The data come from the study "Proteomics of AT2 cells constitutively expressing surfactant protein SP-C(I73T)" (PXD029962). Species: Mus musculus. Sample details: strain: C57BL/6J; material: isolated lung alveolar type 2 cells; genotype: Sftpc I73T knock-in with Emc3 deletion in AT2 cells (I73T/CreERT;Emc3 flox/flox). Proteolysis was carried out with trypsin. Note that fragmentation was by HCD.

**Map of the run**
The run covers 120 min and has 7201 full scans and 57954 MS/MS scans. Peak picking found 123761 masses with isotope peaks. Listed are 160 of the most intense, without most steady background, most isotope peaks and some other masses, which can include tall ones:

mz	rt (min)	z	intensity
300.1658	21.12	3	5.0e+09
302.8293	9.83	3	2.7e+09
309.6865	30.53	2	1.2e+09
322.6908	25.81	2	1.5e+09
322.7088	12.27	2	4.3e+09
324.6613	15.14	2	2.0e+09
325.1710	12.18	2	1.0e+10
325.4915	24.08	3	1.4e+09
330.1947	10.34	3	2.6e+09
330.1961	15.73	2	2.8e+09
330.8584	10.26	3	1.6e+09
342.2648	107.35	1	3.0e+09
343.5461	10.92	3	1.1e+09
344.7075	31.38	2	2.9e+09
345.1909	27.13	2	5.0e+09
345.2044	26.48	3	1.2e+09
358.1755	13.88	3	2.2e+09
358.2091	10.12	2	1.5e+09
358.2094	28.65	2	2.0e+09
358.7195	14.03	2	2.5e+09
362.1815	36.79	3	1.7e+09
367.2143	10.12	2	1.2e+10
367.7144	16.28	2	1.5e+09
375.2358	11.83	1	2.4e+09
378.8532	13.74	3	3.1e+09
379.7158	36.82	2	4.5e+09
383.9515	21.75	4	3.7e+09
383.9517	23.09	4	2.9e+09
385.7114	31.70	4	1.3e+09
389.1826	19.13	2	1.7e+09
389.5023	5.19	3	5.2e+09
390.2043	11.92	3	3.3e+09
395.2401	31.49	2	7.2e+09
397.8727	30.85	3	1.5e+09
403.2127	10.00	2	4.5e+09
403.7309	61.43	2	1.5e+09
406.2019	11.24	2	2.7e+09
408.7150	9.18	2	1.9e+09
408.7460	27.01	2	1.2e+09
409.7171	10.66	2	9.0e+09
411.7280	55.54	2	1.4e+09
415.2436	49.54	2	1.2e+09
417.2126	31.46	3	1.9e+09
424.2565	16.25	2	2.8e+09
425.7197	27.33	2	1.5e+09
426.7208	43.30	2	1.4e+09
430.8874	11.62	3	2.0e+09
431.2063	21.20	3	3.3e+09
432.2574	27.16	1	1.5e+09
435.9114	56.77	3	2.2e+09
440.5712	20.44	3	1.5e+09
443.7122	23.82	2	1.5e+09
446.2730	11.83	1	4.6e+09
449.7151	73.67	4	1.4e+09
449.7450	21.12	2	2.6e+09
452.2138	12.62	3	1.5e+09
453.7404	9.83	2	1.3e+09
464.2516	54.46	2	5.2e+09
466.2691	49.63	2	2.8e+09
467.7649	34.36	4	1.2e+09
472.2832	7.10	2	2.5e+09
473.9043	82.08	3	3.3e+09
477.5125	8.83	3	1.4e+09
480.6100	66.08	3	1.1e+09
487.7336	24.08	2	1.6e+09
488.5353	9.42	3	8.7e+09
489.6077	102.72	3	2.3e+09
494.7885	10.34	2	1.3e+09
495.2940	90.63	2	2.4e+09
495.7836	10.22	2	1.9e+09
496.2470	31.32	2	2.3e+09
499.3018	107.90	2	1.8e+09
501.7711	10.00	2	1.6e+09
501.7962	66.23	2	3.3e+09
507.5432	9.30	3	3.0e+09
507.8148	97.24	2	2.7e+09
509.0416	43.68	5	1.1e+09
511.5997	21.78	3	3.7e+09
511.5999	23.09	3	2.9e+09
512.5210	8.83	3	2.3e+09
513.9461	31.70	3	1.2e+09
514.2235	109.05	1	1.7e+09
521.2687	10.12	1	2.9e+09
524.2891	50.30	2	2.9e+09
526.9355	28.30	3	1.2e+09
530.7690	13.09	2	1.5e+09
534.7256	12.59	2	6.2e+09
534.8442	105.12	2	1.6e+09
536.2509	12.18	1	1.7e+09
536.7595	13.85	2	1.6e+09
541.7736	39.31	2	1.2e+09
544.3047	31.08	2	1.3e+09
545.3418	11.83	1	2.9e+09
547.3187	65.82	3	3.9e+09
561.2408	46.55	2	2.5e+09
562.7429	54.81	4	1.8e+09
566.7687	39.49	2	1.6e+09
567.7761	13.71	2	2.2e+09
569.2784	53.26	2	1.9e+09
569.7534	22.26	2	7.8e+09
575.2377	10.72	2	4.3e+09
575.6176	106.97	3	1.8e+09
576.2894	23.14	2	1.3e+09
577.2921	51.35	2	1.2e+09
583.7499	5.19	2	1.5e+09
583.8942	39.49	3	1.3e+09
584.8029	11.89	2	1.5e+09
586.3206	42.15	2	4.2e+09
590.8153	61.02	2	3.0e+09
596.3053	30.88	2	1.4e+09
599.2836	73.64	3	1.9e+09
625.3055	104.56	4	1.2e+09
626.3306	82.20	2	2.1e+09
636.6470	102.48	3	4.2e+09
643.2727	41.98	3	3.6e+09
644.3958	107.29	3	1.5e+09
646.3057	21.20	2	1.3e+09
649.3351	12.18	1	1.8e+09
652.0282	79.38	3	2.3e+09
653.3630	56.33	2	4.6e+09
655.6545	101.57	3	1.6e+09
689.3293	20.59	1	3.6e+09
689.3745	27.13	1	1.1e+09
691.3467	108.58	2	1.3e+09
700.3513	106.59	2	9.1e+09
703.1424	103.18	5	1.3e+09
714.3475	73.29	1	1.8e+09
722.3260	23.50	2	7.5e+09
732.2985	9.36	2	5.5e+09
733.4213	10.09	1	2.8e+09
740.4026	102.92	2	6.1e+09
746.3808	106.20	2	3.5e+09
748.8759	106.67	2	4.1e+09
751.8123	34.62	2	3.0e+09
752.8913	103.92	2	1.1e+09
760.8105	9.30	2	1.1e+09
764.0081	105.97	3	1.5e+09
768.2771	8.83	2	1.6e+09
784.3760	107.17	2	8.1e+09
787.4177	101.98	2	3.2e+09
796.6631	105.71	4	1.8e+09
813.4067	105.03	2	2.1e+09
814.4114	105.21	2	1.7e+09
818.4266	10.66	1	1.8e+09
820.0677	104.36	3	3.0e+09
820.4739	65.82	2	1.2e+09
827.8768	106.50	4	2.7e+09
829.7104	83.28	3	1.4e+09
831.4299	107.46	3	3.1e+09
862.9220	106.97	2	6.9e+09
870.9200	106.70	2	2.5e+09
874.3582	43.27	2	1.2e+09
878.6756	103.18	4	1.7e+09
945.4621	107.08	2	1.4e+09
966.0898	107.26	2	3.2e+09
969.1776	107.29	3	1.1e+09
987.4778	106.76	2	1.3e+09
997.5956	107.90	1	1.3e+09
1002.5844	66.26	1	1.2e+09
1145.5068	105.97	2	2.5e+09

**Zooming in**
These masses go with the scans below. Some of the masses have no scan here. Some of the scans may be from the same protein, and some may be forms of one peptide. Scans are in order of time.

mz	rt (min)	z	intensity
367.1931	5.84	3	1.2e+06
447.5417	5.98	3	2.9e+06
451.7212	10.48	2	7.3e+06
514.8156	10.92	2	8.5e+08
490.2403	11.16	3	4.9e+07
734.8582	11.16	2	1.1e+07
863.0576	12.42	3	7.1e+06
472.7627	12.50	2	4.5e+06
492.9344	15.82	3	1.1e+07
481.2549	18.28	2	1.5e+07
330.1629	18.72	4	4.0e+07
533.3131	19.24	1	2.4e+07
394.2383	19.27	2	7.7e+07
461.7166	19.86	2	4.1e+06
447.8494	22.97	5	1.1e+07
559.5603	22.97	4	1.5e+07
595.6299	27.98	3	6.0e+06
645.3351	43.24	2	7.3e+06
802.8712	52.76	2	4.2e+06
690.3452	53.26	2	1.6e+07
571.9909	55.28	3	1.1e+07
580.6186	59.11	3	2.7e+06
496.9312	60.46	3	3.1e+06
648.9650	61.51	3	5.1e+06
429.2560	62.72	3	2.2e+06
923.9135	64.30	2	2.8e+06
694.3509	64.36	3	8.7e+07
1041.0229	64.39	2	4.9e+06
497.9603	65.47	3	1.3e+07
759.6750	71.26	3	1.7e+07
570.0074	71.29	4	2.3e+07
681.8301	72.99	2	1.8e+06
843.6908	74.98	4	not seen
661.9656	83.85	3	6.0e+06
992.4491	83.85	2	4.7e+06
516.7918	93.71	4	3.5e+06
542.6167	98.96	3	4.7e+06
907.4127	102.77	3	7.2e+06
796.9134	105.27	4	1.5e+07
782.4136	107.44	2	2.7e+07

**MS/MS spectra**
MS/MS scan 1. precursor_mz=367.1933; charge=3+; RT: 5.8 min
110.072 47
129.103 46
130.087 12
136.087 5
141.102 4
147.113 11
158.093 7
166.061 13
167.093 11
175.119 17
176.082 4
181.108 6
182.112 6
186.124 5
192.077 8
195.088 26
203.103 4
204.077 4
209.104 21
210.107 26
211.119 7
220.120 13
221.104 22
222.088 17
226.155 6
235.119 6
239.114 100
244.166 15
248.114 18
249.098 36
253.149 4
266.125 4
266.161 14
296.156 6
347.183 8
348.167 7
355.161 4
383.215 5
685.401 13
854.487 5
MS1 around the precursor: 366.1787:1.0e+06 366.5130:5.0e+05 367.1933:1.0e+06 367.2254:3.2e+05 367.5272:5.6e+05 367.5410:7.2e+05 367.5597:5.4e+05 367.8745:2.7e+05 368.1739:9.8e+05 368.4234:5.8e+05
Assignment: QHVPEQHPK
Est. probability: 90%
Not ruled out: none close
Protein: Protein unc-45 homolog A (Unc45a, Q99KD5)
Identified fragments: 147.11 y1 | 244.17 y2 | 266.13 b2 | 129.10 y1-H2O | 130.09 y1-NH3 | 226.16 y2-H2O | 248.11 b2-H2O | 249.10 b2-NH3 | 347.18 b3-H2O | 348.17 b3-NH3 | 355.16 internal-PEQ | 110.07 Imm-H

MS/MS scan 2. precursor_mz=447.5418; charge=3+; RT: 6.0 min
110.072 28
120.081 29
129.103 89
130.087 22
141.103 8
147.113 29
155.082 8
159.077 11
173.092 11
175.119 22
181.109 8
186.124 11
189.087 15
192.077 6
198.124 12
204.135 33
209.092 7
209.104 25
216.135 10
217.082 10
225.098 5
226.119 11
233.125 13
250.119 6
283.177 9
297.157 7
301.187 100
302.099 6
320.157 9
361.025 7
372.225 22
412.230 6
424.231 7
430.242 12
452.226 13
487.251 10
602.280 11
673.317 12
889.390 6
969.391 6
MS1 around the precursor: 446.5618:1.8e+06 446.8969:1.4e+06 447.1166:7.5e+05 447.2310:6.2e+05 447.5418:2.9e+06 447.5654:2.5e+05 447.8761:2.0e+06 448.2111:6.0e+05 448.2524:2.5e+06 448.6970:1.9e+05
Assignment: DKAHSEADDAPGK
Est. probability: 99%
Not ruled out: none close
Protein: EGF domain-specific O-linked N-acetylglucosamine transferase (Eogt, Q8BYW9)
Identified fragments: 147.11 y1 | 204.14 y2 | 301.19 y3 | 372.23 y4 | 487.25 y5 | 602.28 y6 | 673.32 y7 | 889.39 y9 | 452.23 b4 | 969.39 b9 | 129.10 y1-H2O | 130.09 y1-NH3 | 186.12 y2-H2O | 283.18 y3-H2O | 226.12 b2-H2O | 297.16 b3-H2O | 216.14 a2 | 424.23 a4 | 155.08 internal-PG | 181.11 internal-AH-CO | 189.09 internal-SE-CO | 209.10 internal-AH | 217.08 internal-SE | 225.10 internal-HS | 302.10 internal-ADD | 110.07 Imm-H

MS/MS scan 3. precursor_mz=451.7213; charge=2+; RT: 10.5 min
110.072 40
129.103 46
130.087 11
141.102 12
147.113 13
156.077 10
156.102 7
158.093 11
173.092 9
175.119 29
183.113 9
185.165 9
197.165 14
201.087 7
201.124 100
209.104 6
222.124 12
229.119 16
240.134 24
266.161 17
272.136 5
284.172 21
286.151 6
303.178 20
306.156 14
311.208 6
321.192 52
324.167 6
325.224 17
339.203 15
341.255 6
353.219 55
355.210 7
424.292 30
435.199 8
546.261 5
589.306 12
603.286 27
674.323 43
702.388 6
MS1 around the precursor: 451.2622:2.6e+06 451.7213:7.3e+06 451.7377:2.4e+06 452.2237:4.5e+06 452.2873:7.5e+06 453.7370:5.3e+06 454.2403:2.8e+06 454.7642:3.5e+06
Assignment: DLAGNEQR
Est. probability: 99%
Not ruled out: none close
Protein: P2X purinoceptor (P2rx4, Q9Z257)
Identified fragments: 175.12 y1 | 303.18 y2 | 546.26 y4 | 603.29 y5 | 674.32 y6 | 229.12 b2 | 158.09 y1-NH3 | 286.15 y2-NH3 | 201.12 a2

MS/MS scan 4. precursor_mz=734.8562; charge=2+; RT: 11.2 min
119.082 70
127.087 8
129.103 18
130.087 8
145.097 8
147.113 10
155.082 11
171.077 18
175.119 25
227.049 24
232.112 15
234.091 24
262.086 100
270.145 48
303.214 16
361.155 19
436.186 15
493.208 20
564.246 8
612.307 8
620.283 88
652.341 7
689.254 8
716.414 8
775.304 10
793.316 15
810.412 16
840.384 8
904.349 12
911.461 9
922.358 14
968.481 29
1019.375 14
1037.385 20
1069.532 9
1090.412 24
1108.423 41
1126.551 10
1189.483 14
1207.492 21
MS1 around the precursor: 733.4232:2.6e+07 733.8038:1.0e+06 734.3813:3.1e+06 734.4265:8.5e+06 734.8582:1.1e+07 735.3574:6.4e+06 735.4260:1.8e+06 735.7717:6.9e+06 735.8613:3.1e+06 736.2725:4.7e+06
Assignment: STGPGTGTGTAYDRK
Est. probability: 99%
Not ruled out: none close
Protein: Claudin-3 (Cldn3, Q9Z0G9)
Identified fragments: 147.11 y1 | 303.21 y2 | 652.34 y5 | 810.41 y7 | 911.46 y8 | 968.48 y9 | 1069.53 y10 | 1126.55 y11 | 612.31 y12++ | 129.10 y1-H2O | 130.09 y1-NH3 | 171.08 b2-H2O

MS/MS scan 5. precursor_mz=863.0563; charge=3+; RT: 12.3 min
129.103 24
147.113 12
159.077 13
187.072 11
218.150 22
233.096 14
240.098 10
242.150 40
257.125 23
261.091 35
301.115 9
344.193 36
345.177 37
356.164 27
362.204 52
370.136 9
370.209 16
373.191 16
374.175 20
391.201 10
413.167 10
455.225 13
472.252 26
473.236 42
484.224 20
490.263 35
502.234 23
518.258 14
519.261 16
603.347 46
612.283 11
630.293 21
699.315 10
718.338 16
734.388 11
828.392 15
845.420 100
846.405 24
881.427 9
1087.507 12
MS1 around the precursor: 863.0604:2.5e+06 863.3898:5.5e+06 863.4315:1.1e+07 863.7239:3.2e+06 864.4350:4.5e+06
Assignment: DANNPAEN(+0.98)GDAKTDQAQKAEGAGDAK
Est. probability: 25%
Not ruled out: DANN(+0.98)PAENGDAKTDQAQKAEGAGDAK (5%); DANNPAENGDAKTDQAQ(+0.98)KAEGAGDAK (5%); DANNPAENGDAKTDQ(+0.98)AQKAEGAGDAK (5%)
The fragments leave the site open.
Protein: Non-histone chromosomal protein HMG-17 (Hmgn2, P09602), if the peptide is right
Identified fragments (best match): 147.11 y1 | 218.15 y2 | 518.26 y6 | 718.34 y8 | 187.07 b2 | 301.12 b3 | 129.10 y1-H2O | 159.08 a2

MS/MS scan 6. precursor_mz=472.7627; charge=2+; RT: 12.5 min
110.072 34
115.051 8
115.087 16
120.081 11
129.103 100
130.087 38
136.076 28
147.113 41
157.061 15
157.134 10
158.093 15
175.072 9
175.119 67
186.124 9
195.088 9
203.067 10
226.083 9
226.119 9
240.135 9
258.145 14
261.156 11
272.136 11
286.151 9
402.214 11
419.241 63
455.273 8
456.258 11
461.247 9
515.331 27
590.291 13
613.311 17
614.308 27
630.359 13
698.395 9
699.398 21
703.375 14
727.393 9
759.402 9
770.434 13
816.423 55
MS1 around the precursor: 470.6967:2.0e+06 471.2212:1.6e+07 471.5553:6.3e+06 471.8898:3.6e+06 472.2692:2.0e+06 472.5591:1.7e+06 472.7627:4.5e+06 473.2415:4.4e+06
Assignment: KGEDLVQR
Est. probability: 99%
Not ruled out: none close
Protein: Utrophin (Utrn, E9Q6R7)
Identified fragments: 175.12 y1 | 515.33 y4 | 630.36 y5 | 759.40 y6 | 816.42 y7 | 186.12 b2 | 158.09 y1-NH3 | 286.15 y2-NH3

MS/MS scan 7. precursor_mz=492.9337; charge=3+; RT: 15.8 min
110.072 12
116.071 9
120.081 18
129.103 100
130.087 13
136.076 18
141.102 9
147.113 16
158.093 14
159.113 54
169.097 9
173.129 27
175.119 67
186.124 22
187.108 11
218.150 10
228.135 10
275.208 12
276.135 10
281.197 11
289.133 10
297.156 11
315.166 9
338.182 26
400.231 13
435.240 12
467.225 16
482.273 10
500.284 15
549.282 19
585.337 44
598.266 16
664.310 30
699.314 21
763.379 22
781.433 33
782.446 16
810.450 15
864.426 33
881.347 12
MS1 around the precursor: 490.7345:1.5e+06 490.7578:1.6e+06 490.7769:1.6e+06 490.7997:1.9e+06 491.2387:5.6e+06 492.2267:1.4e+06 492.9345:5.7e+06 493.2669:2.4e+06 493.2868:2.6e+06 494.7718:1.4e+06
Assignment: GKINSITVDNC(+57.02)KK
Est. probability: 99%
Not ruled out: none close
Protein: Adenylyl cyclase-associated protein 1 (Cap1, P40124)
Identified fragments: 147.11 y1 | 275.21 y2 | 435.24 y3 | 549.28 y4 | 664.31 y5 | 763.38 y6 | 864.43 y7 | 186.12 b2 | 500.28 b5 | 129.10 y1-H2O | 130.09 y1-NH3 | 169.10 b2-NH3 | 281.20 b3-H2O | 141.10 b3-H2O++ | 482.27 b5-H2O | 297.16 internal-INS-H2O | 315.17 internal-INS

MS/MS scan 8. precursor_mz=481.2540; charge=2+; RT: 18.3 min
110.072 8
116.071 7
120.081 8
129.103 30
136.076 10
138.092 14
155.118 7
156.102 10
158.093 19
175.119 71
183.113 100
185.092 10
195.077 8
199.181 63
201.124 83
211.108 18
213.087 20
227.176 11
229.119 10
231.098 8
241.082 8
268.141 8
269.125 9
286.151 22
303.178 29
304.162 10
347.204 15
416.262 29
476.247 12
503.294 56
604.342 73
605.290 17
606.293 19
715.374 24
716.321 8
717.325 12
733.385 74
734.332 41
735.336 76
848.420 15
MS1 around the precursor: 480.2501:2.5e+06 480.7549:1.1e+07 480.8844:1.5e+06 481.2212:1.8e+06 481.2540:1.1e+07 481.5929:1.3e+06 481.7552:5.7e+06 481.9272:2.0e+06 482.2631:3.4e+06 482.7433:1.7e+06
Assignment: EVETSLQR
Est. probability: 99%
Not ruled out: none close
Protein: Utrophin (Utrn, E9Q6R7)
Identified fragments: 175.12 y1 | 303.18 y2 | 416.26 y3 | 503.29 y4 | 604.34 y5 | 733.39 y6 | 229.12 b2 | 158.09 y1-NH3 | 286.15 y2-NH3 | 715.37 y6-H2O | 211.11 b2-H2O | 201.12 a2 | 213.09 internal-ET-H2O | 231.10 internal-ET

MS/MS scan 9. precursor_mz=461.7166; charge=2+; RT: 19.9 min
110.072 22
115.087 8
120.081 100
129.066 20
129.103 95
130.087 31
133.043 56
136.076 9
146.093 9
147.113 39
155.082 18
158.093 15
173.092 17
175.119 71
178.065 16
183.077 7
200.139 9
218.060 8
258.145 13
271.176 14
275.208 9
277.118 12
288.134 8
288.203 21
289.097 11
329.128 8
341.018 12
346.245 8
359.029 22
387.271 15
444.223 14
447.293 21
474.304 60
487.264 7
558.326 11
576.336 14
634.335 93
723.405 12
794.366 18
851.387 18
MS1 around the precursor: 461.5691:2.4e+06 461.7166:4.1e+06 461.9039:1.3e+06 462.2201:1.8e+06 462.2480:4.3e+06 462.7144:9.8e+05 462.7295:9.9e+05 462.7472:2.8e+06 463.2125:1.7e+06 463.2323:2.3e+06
Assignment: AGC(+57.02)C(+57.02)SVLR
Est. probability: 99%
Not ruled out: none close
Protein: P2X purinoceptor (P2rx4, Q9Z257)
Identified fragments: 175.12 y1 | 288.20 y2 | 387.27 y3 | 474.30 y4 | 634.34 y5 | 794.37 y6 | 851.39 y7 | 129.07 b2 | 289.10 b3 | 158.09 y1-NH3 | 271.18 y2-NH3 | 133.04 Imm-C(cam)

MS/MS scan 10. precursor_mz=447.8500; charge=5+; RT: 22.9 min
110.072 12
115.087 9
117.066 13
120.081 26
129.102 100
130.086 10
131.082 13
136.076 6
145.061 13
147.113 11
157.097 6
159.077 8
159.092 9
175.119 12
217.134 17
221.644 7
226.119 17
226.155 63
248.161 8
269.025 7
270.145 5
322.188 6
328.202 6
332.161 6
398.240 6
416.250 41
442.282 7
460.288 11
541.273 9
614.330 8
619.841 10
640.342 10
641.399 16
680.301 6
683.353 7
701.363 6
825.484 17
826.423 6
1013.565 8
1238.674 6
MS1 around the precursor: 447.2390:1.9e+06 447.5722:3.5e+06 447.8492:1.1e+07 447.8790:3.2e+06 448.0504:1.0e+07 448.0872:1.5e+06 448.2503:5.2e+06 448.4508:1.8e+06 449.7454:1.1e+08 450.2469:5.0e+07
Assignment: SGPKPFSAPKPQTSPSPKPATK
Est. probability: 90%
Not ruled out: none close
Protein: Adenylyl cyclase-associated protein 1 (Cap1, P40124)
Identified fragments: 147.11 y1 | 248.16 y2 | 416.25 y4 | 641.40 y6 | 825.48 y8 | 1013.57 y10 | 1238.67 y12 | 619.84 y12++ | 145.06 b2 | 614.33 b6 | 701.36 b7 | 129.10 y1-H2O | 130.09 y1-NH3 | 398.24 y4-H2O | 683.35 b7-H2O | 117.07 a2 | 270.15 internal-PAT | 332.16 internal-PFS | 120.08 Imm-F

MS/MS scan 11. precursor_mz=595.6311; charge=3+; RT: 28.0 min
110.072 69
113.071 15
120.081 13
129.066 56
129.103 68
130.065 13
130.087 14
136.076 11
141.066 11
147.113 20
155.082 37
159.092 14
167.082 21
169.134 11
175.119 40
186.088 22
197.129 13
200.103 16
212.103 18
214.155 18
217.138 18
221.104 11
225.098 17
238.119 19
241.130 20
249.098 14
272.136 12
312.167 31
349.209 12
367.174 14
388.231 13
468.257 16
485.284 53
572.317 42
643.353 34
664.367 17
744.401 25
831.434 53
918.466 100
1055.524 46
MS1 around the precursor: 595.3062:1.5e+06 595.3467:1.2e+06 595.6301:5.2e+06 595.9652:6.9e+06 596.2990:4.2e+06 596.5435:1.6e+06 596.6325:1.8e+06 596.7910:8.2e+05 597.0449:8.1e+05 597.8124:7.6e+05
Assignment: AGAGMITQHSSTASPVNR
Est. probability: 99%
Not ruled out: none close
Protein: SAFB-like transcription modulator (Sltm, Q8CH25)
Identified fragments: 175.12 y1 | 388.23 y3 | 485.28 y4 | 572.32 y5 | 643.35 y6 | 744.40 y7 | 831.43 y8 | 918.47 y9 | 1055.52 y10 | 129.07 b2 | 200.10 b3 | 272.14 y2-NH3 | 468.26 y4-NH3 | 169.13 internal-PV-CO | 186.09 internal-GAG | 197.13 internal-PV | 225.10 internal-HS | 367.17 internal-TQH | 110.07 Imm-H

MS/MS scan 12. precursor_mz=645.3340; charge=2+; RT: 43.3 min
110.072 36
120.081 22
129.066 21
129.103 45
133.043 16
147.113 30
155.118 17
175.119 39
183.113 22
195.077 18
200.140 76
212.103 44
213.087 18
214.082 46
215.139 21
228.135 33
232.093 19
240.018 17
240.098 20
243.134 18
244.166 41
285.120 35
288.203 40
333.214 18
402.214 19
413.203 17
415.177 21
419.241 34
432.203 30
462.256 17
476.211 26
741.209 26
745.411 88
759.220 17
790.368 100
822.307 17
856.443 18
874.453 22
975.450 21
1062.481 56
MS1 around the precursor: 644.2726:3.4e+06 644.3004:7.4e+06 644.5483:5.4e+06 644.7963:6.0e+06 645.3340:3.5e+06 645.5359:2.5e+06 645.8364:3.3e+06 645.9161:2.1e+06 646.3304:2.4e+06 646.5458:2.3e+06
Assignment: SGSALEPSVESVK
Est. probability: 99%
Not ruled out: none close
Protein: Protein phosphatase 1B (Ppm1b, P36993)
Identified fragments: 147.11 y1 | 333.21 y3 | 462.26 y4 | 745.41 y7 | 874.45 y8 | 232.09 b3 | 129.10 y1-H2O | 856.44 y8-H2O | 214.08 b3-H2O | 285.12 b4-H2O | 413.20 internal-EPSV
Likely interfering peptide: NLSGQPNFPC(+57.02)R, 2+, precursor 645.31. Ions: 175.12 y1 | 228.14 b2 | 432.20 y3 | 790.37 y6 | 975.45 y8 | 1062.48 y9

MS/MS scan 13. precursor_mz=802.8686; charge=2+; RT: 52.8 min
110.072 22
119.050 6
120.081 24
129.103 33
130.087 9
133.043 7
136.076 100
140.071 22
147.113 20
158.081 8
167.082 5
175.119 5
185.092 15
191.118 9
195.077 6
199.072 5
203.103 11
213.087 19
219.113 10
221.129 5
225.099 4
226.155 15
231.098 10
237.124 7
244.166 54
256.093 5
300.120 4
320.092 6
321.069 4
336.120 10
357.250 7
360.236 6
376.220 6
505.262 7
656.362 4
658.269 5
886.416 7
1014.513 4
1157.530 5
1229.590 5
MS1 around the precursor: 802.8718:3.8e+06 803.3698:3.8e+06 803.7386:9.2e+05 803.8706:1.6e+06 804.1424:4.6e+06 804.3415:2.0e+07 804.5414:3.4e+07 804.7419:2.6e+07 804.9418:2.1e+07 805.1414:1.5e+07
Assignment: FATEYC(+57.02)NTIEGTAK
Est. probability: 90%
Not ruled out: none close
Protein: Dynamin-1-like protein (Dnm1l, Q8K1M6)
Identified fragments: 147.11 y1 | 376.22 y4 | 505.26 y5 | 219.11 b2 | 129.10 y1-H2O | 130.09 y1-NH3 | 191.12 a2 | 120.08 Imm-F | 133.04 Imm-C(cam) | 136.08 Imm-Y

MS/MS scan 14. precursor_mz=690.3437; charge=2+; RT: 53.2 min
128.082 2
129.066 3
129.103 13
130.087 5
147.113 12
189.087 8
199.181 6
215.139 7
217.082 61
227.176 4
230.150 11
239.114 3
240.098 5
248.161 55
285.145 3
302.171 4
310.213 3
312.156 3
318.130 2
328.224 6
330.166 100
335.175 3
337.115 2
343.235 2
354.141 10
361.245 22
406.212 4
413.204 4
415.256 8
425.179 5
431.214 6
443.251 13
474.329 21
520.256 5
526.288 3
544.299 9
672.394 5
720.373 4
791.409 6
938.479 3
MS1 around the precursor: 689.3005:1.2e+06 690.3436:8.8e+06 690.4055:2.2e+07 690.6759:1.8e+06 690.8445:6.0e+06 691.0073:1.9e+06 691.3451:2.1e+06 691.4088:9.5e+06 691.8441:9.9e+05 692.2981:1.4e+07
Assignment: QQNAFATVNAGMK
Est. probability: 90%
Not ruled out: none close
Protein: Aldehyde oxidase 3 (Aox3, G3X982)
Identified fragments: 147.11 y1 | 335.18 y3 | 406.21 y4 | 520.26 y5 | 720.37 y7 | 791.41 y8 | 938.48 y9 | 129.10 y1-H2O | 130.09 y1-NH3 | 239.11 b2-H2O | 240.10 b2-NH3 | 354.14 b3-NH3 | 425.18 b4-NH3

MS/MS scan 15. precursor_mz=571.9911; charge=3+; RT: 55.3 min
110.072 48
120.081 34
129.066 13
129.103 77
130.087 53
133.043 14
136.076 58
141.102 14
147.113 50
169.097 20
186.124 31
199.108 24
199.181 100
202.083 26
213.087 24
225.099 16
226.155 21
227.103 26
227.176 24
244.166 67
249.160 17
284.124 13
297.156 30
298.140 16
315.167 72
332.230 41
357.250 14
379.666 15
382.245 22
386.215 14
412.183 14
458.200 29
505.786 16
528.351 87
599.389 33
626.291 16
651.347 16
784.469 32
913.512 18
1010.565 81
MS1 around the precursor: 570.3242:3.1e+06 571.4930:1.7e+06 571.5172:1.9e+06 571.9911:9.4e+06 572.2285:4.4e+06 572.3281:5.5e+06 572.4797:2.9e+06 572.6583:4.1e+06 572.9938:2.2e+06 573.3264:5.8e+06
Assignment: LINSLYPEGQAPVK(+57.02)K
Est. probability: 90%
Not ruled out: none close
Protein: Transgelin-2 (Tagln2, Q9WVA4)
Identified fragments: 147.11 y1 | 332.23 y2 | 528.35 y4 | 599.39 y5 | 784.47 y7 | 913.51 y8 | 1010.57 y9 | 505.79 y9++ | 227.18 b2 | 129.10 y1-H2O | 130.09 y1-NH3 | 199.18 a2 | 141.10 internal-AP-CO | 169.10 internal-AP | 199.11 internal-PE-CO | 202.08 internal-NS | 227.10 internal-PE | 284.12 internal-PEG | 297.16 internal-QAP | 315.17 internal-INS | 382.25 internal-PVK(+57.02) | 412.18 internal-PEGQ | 136.08 Imm-Y

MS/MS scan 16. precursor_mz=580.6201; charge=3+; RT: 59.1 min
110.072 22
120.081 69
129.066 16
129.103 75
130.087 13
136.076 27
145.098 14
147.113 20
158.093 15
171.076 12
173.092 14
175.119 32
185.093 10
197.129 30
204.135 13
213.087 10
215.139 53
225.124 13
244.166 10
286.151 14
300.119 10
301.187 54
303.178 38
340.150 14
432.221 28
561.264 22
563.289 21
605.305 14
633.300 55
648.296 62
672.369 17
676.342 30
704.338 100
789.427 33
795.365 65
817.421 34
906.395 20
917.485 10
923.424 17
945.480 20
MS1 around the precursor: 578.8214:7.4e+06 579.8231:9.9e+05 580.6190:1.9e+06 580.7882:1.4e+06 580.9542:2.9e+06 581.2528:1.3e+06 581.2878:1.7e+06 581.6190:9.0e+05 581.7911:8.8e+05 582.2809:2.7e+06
Assignment: AFREEAIQFSEEQR
Est. probability: 99%
Not ruled out: none close
Protein: X-ray repair cross-complementing protein 5 (Xrcc5, P27641)
Identified fragments: 175.12 y1 | 303.18 y2 | 432.22 y3 | 561.26 y4 | 648.30 y5 | 795.37 y6 | 923.42 y7 | 633.30 b5 | 704.34 b6 | 817.42 b7 | 945.48 b8 | 158.09 y1-NH3 | 286.15 y2-NH3 | 906.40 y7-NH3 | 605.31 a5 | 676.34 a6 | 789.43 a7 | 917.49 a8 | 120.08 Imm-F

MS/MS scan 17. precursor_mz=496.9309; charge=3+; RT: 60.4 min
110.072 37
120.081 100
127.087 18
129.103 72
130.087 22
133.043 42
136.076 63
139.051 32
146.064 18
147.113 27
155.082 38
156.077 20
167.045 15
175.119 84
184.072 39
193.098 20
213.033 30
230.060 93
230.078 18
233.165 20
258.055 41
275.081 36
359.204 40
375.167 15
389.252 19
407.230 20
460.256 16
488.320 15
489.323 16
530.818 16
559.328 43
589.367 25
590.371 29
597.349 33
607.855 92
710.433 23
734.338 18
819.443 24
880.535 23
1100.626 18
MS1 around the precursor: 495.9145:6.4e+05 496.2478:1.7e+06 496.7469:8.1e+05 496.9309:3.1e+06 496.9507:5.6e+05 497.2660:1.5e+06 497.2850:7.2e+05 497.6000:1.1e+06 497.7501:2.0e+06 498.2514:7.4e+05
Assignment: C(+57.02)NPGYGLLVRPSR
Est. probability: 90%
Not ruled out: none close
Protein: Kinesin family member 13B (Kif13b, A0A286YCV9)
Identified fragments: 175.12 y1 | 359.20 y3 | 530.82 y9++ | 559.33 y10++ | 607.86 y11++ | 275.08 b2 | 597.35 y5-NH3 | 710.43 y6-NH3 | 880.54 y8-NH3 | 1100.63 y10-NH3 | 258.06 b2-NH3 | 133.04 a1 | 127.09 internal-PG-CO | 155.08 internal-PG | 375.17 internal-PGYG | 136.08 Imm-Y

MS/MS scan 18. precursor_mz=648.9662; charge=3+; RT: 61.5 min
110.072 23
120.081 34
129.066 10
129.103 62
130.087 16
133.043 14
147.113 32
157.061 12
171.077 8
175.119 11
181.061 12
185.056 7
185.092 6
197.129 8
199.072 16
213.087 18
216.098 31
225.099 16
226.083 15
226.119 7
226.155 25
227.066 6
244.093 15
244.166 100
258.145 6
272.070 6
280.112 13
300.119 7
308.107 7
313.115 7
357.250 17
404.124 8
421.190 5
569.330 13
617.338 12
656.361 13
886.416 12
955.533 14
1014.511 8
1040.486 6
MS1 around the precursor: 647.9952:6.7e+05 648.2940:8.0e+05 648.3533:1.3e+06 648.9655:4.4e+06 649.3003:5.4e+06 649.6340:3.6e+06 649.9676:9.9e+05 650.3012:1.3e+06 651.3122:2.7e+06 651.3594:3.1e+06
Assignment: no peptide assigned

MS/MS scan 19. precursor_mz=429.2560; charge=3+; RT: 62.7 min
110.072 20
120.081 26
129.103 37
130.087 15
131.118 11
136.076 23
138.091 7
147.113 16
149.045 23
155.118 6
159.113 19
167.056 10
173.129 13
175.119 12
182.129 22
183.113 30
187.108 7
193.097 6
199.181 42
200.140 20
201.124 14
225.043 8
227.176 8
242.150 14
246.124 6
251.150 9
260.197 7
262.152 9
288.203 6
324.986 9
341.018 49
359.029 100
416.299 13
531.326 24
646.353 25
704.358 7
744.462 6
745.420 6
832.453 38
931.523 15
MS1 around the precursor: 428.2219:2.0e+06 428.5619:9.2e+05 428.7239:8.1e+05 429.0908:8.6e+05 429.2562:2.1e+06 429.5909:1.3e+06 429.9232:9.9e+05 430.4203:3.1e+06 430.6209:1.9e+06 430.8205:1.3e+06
Assignment: LLQVSVDDRLK
Est. probability: 99%
Not ruled out: none close
Protein: Utrophin (Utrn, E9Q6R7)
Identified fragments: 147.11 y1 | 260.20 y2 | 416.30 y3 | 531.33 y4 | 646.35 y5 | 745.42 y6 | 832.45 y7 | 931.52 y8 | 227.18 b2 | 129.10 y1-H2O | 130.09 y1-NH3 | 200.14 y3-NH3++ | 199.18 a2

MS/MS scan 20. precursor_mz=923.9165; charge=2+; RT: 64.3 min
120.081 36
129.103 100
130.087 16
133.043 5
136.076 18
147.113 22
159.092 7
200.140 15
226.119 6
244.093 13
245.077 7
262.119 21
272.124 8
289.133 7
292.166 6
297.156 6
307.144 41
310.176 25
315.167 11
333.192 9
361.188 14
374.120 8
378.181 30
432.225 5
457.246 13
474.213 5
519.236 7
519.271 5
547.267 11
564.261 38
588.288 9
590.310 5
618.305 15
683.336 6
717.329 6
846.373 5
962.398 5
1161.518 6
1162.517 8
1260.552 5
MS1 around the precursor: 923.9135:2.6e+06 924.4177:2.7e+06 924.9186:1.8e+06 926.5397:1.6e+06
Assignment: AKDQNESLDEEMFYK
Est. probability: 99%
Not ruled out: none close
Protein: Fermitin family homolog 2 (Fermt2, Q8CIB5)
Identified fragments: 147.11 y1 | 310.18 y2 | 457.25 y3 | 588.29 y4 | 717.33 y5 | 846.37 y6 | 1161.52 y9 | 200.14 b2 | 315.17 b3 | 129.10 y1-H2O | 130.09 y1-NH3 | 292.17 y2-H2O | 297.16 b3-H2O | 374.12 internal-DEE | 120.08 Imm-F | 136.08 Imm-Y | 1162.52 y9 isotope

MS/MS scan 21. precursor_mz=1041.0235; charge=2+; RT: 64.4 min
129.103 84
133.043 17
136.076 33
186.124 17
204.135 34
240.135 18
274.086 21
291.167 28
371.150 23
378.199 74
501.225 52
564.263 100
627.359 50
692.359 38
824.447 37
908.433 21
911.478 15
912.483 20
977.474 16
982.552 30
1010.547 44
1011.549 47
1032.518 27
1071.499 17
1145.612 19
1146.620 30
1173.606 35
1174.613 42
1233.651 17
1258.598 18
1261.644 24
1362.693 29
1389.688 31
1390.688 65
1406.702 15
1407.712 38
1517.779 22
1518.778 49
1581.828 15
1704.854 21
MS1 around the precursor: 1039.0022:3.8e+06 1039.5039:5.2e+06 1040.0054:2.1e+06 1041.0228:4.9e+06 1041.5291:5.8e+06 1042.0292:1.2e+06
Assignment: (+42.01)-AC(+57.02)ARPLISVYSEKGESSGK
Est. probability: 99%
Not ruled out: none close
Protein: Large ribosomal subunit protein uL4 (Rpl4, Q9D8E6)
Identified fragments: 204.14 y2 | 291.17 y3 | 378.20 y4 | 564.26 y6 | 692.36 y7 | 908.43 y9 | 1071.50 y10 | 274.09 b2 | 501.23 b4 | 824.45 b7 | 911.48 b8 | 1010.55 b9 | 1173.61 b10 | 1389.69 b12 | 1517.78 b13 | 129.10 y1-H2O | 186.12 y2-H2O | 982.55 a9 | 1145.61 a10 | 1032.52 precursor-NH3++ | 133.04 Imm-C(cam) | 136.08 Imm-Y | 1011.55 b9 isotope | 1174.61 b10 isotope

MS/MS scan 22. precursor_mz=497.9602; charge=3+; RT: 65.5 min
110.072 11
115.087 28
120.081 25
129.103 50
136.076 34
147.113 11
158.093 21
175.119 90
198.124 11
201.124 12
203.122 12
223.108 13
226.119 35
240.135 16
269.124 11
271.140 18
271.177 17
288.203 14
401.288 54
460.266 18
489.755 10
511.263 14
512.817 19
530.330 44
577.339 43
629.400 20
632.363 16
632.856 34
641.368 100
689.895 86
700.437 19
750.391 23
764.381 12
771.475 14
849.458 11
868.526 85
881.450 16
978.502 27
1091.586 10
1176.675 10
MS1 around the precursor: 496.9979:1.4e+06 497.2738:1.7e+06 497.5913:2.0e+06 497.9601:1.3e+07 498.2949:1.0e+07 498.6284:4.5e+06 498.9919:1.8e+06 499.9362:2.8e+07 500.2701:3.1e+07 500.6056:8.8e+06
Assignment: IPQERPAAVELLR
Est. probability: 99%
Not ruled out: none close
Protein: Serine/threonine-protein kinase TAO3 (Taok3, Q8BYC6)
Identified fragments: 175.12 y1 | 288.20 y2 | 401.29 y3 | 530.33 y4 | 629.40 y5 | 700.44 y6 | 771.48 y7 | 868.53 y8 | 512.82 y9++ | 577.34 y10++ | 641.37 y11++ | 689.90 y12++ | 460.27 y12+++ | 1091.59 b10 | 158.09 y1-NH3 | 271.18 y2-NH3 | 632.36 y11-H2O++ | 632.86 y11-NH3++ | 198.12 internal-PQ-CO | 226.12 internal-PQ | 240.14 internal-PAA | 511.26 internal-PQER

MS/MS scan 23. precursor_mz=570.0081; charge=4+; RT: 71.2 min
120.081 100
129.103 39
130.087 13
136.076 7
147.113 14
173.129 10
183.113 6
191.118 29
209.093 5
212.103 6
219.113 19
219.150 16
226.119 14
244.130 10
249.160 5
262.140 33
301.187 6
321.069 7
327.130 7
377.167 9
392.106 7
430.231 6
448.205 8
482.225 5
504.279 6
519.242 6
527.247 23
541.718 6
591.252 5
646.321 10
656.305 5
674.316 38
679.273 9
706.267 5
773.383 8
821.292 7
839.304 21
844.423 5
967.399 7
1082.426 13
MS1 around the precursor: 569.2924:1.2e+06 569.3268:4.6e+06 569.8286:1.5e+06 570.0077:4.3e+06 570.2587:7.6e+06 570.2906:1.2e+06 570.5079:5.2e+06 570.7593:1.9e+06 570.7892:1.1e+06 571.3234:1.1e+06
Assignment: EHQNMHAGKLYKC(+57.02)QEC(+57.02)DK with an M+1 precursor
Est. probability: 90%
Not ruled out: none close
Identified fragments: 147.11 y1 | 262.14 y2 | 679.27 y5 | 839.30 y6 | 967.40 y7 | 129.10 y1-H2O | 130.09 y1-NH3 | 244.13 y2-H2O | 821.29 y6-H2O | 136.08 Imm-Y

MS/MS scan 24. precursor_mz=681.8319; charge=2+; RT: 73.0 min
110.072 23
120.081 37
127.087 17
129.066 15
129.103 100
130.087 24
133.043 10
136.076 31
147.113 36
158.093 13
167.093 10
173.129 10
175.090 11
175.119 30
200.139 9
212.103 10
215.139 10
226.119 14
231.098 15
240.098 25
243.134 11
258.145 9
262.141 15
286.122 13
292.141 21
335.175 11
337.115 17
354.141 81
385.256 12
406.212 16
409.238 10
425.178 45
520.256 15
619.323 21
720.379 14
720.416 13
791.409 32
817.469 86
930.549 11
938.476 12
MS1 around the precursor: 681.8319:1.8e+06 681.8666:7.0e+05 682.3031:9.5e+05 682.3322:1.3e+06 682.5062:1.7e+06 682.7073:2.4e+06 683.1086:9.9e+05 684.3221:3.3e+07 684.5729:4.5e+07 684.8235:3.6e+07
Compared with scan 14, the neutral mass is about 17.02 Da lighter. Shared peaks include that scan's y1, y3, y4, y5, y7, y8 and y9.
Assignment: (-17.03)-QQNAFATVNAGMK
Est. probability: 99%
Not ruled out: none close
Protein: Aldehyde oxidase 3 (Aox3, G3X982)
Identified fragments: 147.11 y1 | 335.18 y3 | 406.21 y4 | 520.26 y5 | 619.32 y6 | 720.38 y7 | 791.41 y8 | 938.48 y9 | 240.10 b2 | 354.14 b3 | 425.18 b4 | 129.10 y1-H2O | 130.09 y1-NH3 | 337.12 b3-NH3 | 212.10 a2 | 129.07 internal-AG | 120.08 Imm-F

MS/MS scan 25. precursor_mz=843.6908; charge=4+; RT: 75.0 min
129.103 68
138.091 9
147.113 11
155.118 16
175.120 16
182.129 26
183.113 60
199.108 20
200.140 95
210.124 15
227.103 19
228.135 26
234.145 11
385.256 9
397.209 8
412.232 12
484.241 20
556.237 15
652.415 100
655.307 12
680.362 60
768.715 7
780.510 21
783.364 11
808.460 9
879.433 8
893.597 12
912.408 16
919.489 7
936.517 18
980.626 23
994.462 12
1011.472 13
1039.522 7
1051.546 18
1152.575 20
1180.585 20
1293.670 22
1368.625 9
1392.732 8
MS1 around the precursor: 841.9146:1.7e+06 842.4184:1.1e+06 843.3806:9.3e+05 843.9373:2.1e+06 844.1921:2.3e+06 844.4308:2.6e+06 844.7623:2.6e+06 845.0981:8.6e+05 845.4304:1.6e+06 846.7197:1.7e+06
Assignment: APSRPPTGDDGGGGGKEETPTEGGALSLKPGLPIR
Est. probability: 90%
Not ruled out: none close
Protein: Lipopolysaccharide-responsive and beige-like anchor protein (Lrba, Q9ESE1)
Identified fragments: 175.12 y1 | 385.26 y3 | 652.42 y6 | 780.51 y7 | 893.60 y8 | 980.63 y9 | 412.23 b4 | 879.43 b9 | 994.46 b10 | 228.14 a3

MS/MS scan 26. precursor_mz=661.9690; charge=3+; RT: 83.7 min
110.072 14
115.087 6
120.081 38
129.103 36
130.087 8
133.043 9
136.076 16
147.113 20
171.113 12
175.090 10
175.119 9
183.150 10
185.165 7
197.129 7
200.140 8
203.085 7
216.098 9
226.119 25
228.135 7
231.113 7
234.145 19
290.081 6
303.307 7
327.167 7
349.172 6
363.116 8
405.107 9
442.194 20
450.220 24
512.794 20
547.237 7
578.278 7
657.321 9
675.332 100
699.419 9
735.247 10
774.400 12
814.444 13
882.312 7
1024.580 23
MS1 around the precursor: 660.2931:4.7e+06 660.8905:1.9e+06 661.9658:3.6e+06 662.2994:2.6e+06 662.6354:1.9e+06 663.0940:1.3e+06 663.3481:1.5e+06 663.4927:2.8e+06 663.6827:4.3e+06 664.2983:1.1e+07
Assignment: MAC(+57.02)EDQFTNLVPQTDSK
Est. probability: 99%
Not ruled out: none close
Protein: Aldehyde oxidase 3 (Aox3, G3X982)
Identified fragments: 147.11 y1 | 234.15 y2 | 349.17 y3 | 175.09 y3++ | 450.22 y4 | 578.28 y5 | 675.33 y6 | 774.40 y7 | 203.09 b2 | 363.12 b3 | 735.25 b6 | 882.31 b7 | 129.10 y1-H2O | 130.09 y1-NH3 | 657.32 y6-H2O | 197.13 internal-VP | 200.14 internal-NL-CO | 216.10 internal-TN | 226.12 internal-PQ | 228.14 internal-NL | 290.08 internal-C(+57.02)E | 327.17 internal-PQT | 405.11 internal-C(+57.02)ED | 442.19 internal-PQTD | 120.08 Imm-F | 133.04 Imm-C(cam)

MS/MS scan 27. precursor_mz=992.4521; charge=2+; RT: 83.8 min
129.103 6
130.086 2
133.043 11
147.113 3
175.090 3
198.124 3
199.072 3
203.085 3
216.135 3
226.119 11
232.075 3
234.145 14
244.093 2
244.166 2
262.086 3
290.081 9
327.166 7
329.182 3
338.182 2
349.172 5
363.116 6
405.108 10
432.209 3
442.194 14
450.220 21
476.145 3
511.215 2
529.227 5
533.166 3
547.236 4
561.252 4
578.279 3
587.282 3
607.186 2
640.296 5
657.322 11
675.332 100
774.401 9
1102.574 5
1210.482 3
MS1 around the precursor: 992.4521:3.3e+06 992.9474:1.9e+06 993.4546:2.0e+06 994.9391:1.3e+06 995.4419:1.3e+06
Same neutral mass as scan 26, at another charge and at about the same time. Shared peaks include that scan's b3, y1, y2, y3, y4, y5, y6 and y7.
Assignment: MAC(+57.02)EDQFTNLVPQTDSK
Est. probability: 90%
Not ruled out: none close
Protein: Aldehyde oxidase 3 (Aox3, G3X982)
Identified fragments: 147.11 y1 | 234.15 y2 | 349.17 y3 | 450.22 y4 | 578.28 y5 | 675.33 y6 | 774.40 y7 | 1102.57 y10 | 203.09 b2 | 363.12 b3 | 607.19 b5 | 1210.48 b10 | 129.10 y1-H2O | 130.09 y1-NH3 | 216.14 y2-H2O | 432.21 y4-H2O | 561.25 y5-NH3 | 657.32 y6-H2O | 175.09 a2 | 198.12 internal-PQ-CO | 226.12 internal-PQ | 232.08 internal-AC(+57.02) | 244.09 internal-DQ | 262.09 internal-C(+57.02)E-CO | 290.08 internal-C(+57.02)E | 327.17 internal-PQT | 329.18 internal-TNL | 405.11 internal-C(+57.02)ED | 442.19 internal-PQTD | 476.15 internal-AC(+57.02)ED | 529.23 internal-PQTDS | 533.17 internal-C(+57.02)EDQ | 133.04 Imm-C(cam)

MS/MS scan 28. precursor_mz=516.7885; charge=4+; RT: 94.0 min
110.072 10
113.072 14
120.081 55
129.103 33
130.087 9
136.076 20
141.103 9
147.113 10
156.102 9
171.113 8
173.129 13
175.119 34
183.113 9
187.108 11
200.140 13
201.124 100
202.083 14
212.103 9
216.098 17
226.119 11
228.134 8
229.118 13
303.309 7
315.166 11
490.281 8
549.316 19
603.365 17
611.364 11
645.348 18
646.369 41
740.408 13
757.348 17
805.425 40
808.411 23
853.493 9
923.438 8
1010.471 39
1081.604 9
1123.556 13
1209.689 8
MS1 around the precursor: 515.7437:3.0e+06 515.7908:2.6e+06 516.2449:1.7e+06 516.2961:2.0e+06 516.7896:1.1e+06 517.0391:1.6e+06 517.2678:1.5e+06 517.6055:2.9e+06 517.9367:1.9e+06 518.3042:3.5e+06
Assignment: LGMSQIPQKDLLETVHVR
Est. probability: 90%
Not ruled out: none close
Protein: Utrophin (Utrn, E9Q6R7)
Identified fragments: 175.12 y1 | 611.36 y5 | 740.41 y6 | 853.49 y7 | 1081.60 y9 | 1209.69 y10 | 171.11 b2 | 110.07 Imm-H

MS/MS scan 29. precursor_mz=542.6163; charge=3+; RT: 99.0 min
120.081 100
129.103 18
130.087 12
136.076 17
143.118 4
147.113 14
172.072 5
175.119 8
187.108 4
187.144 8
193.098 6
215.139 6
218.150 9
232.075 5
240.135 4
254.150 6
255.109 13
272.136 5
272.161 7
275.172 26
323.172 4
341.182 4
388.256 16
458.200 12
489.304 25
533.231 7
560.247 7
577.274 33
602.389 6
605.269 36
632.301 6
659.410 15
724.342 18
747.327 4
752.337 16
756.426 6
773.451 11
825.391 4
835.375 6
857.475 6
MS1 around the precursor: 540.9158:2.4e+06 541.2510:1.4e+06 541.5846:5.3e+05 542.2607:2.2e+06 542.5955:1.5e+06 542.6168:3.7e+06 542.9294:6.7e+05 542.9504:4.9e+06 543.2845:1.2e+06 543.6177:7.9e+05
Assignment: DREGFFTNGLTLGAK
Est. probability: 99%
Not ruled out: none close
Protein: Profilin-2 (Pfn2, Q9JJV2)
Identified fragments: 147.11 y1 | 218.15 y2 | 275.17 y3 | 388.26 y4 | 489.30 y5 | 602.39 y6 | 659.41 y7 | 773.45 y8 | 272.14 b2 | 458.20 b4 | 605.27 b5 | 752.34 b6 | 129.10 y1-H2O | 130.09 y1-NH3 | 756.43 y8-NH3 | 857.48 y9-NH3 | 255.11 b2-NH3 | 835.38 b7-H2O | 577.27 a5 | 724.34 a6 | 172.07 internal-NG | 187.14 internal-LT-CO | 215.14 internal-LT | 254.15 internal-GLT-H2O | 272.16 internal-GLT | 120.08 Imm-F

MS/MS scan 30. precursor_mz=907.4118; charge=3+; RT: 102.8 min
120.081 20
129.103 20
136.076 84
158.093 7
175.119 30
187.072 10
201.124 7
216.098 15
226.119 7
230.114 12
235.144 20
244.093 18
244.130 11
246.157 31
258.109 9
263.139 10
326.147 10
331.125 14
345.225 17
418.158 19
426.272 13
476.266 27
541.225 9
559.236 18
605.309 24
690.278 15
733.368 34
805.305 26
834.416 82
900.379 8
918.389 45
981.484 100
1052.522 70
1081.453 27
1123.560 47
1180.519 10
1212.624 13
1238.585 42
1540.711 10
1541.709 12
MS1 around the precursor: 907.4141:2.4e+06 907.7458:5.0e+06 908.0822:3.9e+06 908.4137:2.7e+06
Assignment: GEDKEMDIYVSSQDAAFTQEMVAR
Est. probability: 99%
Not ruled out: none close
Protein: Aldehyde oxidase 3 (Aox3, G3X982)
Identified fragments: 175.12 y1 | 246.16 y2 | 345.23 y3 | 476.27 y4 | 605.31 y5 | 733.37 y6 | 834.42 y7 | 981.48 y8 | 1052.52 y9 | 1123.56 y10 | 1238.59 y11 | 1540.71 y14 | 187.07 b2 | 559.24 b5 | 690.28 b6 | 805.31 b7 | 918.39 b8 | 1081.45 b9 | 541.23 b9++ | 1180.52 b10 | 158.09 y1-NH3 | 900.38 b8-H2O | 216.10 internal-SQ | 230.11 internal-TQ | 235.14 internal-YV-CO | 244.09 internal-QD | 244.13 internal-DK | 258.11 internal-QE | 263.14 internal-YV | 331.13 internal-SQD | 418.16 internal-SSQD | 120.08 Imm-F | 136.08 Imm-Y | 1541.71 y14 isotope

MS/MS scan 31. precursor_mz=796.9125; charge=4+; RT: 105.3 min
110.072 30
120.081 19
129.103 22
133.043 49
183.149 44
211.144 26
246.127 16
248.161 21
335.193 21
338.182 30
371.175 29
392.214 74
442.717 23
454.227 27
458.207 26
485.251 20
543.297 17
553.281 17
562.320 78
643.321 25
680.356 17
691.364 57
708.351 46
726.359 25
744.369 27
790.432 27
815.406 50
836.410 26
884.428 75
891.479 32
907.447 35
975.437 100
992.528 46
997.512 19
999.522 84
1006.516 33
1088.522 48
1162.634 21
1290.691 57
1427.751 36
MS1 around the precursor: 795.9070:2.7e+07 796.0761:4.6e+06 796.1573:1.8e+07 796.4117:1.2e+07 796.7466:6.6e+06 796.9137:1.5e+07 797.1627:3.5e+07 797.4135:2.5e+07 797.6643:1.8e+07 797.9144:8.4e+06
Assignment: ISHFSATAC(+57.02)LVPIC(+57.02)SLHGAAVTTVEGIGSTK
Est. probability: 99%
Not ruled out: none close
Protein: Aldehyde oxidase 3 (Aox3, G3X982)
Identified fragments: 248.16 y2 | 335.19 y3 | 392.21 y4 | 562.32 y6 | 691.36 y7 | 790.43 y8 | 891.48 y9 | 992.53 y10 | 1162.63 y12 | 1290.69 y14 | 1427.75 y15 | 543.30 y17+++ | 999.52 y20++ | 338.18 b3 | 485.25 b4 | 643.32 b6 | 744.37 b7 | 815.41 b8 | 975.44 b9 | 1088.52 b10 | 129.10 y1-H2O | 726.36 b7-H2O | 183.15 internal-PI-CO | 211.14 internal-PI | 371.18 internal-PIC(+57.02) | 458.21 internal-PIC(+57.02)S | 708.35 internal-PIC(+57.02)SLH | 110.07 Imm-H | 120.08 Imm-F | 133.04 Imm-C(cam)

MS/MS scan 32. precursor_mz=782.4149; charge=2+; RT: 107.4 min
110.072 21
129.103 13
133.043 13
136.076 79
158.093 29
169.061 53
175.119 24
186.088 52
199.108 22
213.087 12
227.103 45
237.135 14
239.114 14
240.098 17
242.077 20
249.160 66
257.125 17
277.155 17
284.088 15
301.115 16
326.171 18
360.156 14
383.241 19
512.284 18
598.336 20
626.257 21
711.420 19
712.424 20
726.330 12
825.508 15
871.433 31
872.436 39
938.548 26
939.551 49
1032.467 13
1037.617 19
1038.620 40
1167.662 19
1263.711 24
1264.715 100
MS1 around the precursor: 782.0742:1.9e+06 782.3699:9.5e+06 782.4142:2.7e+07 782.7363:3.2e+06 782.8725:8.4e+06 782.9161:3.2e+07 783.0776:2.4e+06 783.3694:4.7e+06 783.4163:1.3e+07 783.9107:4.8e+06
Assignment: NADPEVNLLFYLR
Est. probability: 99%
Not ruled out: none close
Protein: Aldehyde oxidase 3 (Aox3, G3X982)
Identified fragments: 175.12 y1 | 598.34 y4 | 711.42 y5 | 938.55 y7 | 1037.62 y8 | 1263.71 y10 | 186.09 b2 | 301.12 b3 | 169.06 b2-NH3 | 284.09 b3-NH3 | 158.09 a2 | 326.17 internal-PEV | 136.08 Imm-Y

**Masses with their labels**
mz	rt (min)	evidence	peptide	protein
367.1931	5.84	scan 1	QHVPEQHPK	Unc45a
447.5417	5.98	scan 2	DKAHSEADDAPGK	Eogt
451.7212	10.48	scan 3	DLAGNEQR	P2rx4
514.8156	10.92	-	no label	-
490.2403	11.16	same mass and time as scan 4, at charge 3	STGPGTGTGTAYDRK	Cldn3
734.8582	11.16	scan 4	STGPGTGTGTAYDRK	Cldn3
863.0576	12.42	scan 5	DANNPAEN(+0.98)GDAKTDQAQKAEGAGDAK (only a guess)	Hmgn2, if the peptide is right
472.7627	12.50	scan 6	KGEDLVQR	Utrn
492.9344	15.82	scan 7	GKINSITVDNC(+57.02)KK	Cap1
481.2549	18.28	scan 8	EVETSLQR	Utrn
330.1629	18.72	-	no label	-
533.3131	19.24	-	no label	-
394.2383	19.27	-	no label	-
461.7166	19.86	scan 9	AGC(+57.02)C(+57.02)SVLR	P2rx4
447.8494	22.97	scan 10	SGPKPFSAPKPQTSPSPKPATK	Cap1
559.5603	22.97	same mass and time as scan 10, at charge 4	SGPKPFSAPKPQTSPSPKPATK	Cap1
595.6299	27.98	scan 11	AGAGMITQHSSTASPVNR	Sltm
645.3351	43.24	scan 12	SGSALEPSVESVK	Ppm1b
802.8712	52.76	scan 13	FATEYC(+57.02)NTIEGTAK	Dnm1l
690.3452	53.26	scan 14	QQNAFATVNAGMK	Aox3
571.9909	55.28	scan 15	LINSLYPEGQAPVK(+57.02)K	Tagln2
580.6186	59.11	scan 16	AFREEAIQFSEEQR	Xrcc5
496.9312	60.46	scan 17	C(+57.02)NPGYGLLVRPSR	Kif13b
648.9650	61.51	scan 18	no label	-
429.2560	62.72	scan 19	LLQVSVDDRLK	Utrn
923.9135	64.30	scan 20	AKDQNESLDEEMFYK	Fermt2
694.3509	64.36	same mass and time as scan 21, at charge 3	(+42.01)-AC(+57.02)ARPLISVYSEKGESSGK	Rpl4
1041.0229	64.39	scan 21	(+42.01)-AC(+57.02)ARPLISVYSEKGESSGK	Rpl4
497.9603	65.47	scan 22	IPQERPAAVELLR	Taok3
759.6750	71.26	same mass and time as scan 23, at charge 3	EHQNMHAGKLYKC(+57.02)QEC(+57.02)DK with an M+1 precursor	-
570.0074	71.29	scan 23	EHQNMHAGKLYKC(+57.02)QEC(+57.02)DK with an M+1 precursor	-
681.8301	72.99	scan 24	(-17.03)-QQNAFATVNAGMK	Aox3
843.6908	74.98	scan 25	APSRPPTGDDGGGGGKEETPTEGGALSLKPGLPIR	Lrba
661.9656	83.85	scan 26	MAC(+57.02)EDQFTNLVPQTDSK	Aox3
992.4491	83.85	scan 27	MAC(+57.02)EDQFTNLVPQTDSK	Aox3
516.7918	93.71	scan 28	LGMSQIPQKDLLETVHVR	Utrn
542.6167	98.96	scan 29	DREGFFTNGLTLGAK	Pfn2
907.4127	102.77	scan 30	GEDKEMDIYVSSQDAAFTQEMVAR	Aox3
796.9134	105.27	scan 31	ISHFSATAC(+57.02)LVPIC(+57.02)SLHGAAVTTVEGIGSTK	Aox3
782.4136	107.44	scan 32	NADPEVNLLFYLR	Aox3

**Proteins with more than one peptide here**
- Scans 3 and 9: 2 peptides of P2X purinoceptor (P2rx4, Q9Z257). These scans cover residues 2-9 and 302-309 of its 388 residues.
- Scans 6, 8, 19 and 28: 4 peptides of Utrophin (Utrn, E9Q6R7). These scans cover residues 642-659, 1078-1085, 2038-2045 and 2781-2791 of its 3430 residues.
- Scans 7 and 10: 2 peptides of Adenylyl cyclase-associated protein 1 (Cap1, P40124). These scans cover residues 294-315 and 364-376 of its 474 residues.
- Scans 14, 24, 26, 27, 30, 31 and 32: 5 peptides of Aldehyde oxidase 3 (Aox3, G3X982). These scans cover residues 23-35, 69-99, 434-446, 760-783 and 1309-1325 of its 1335 residues.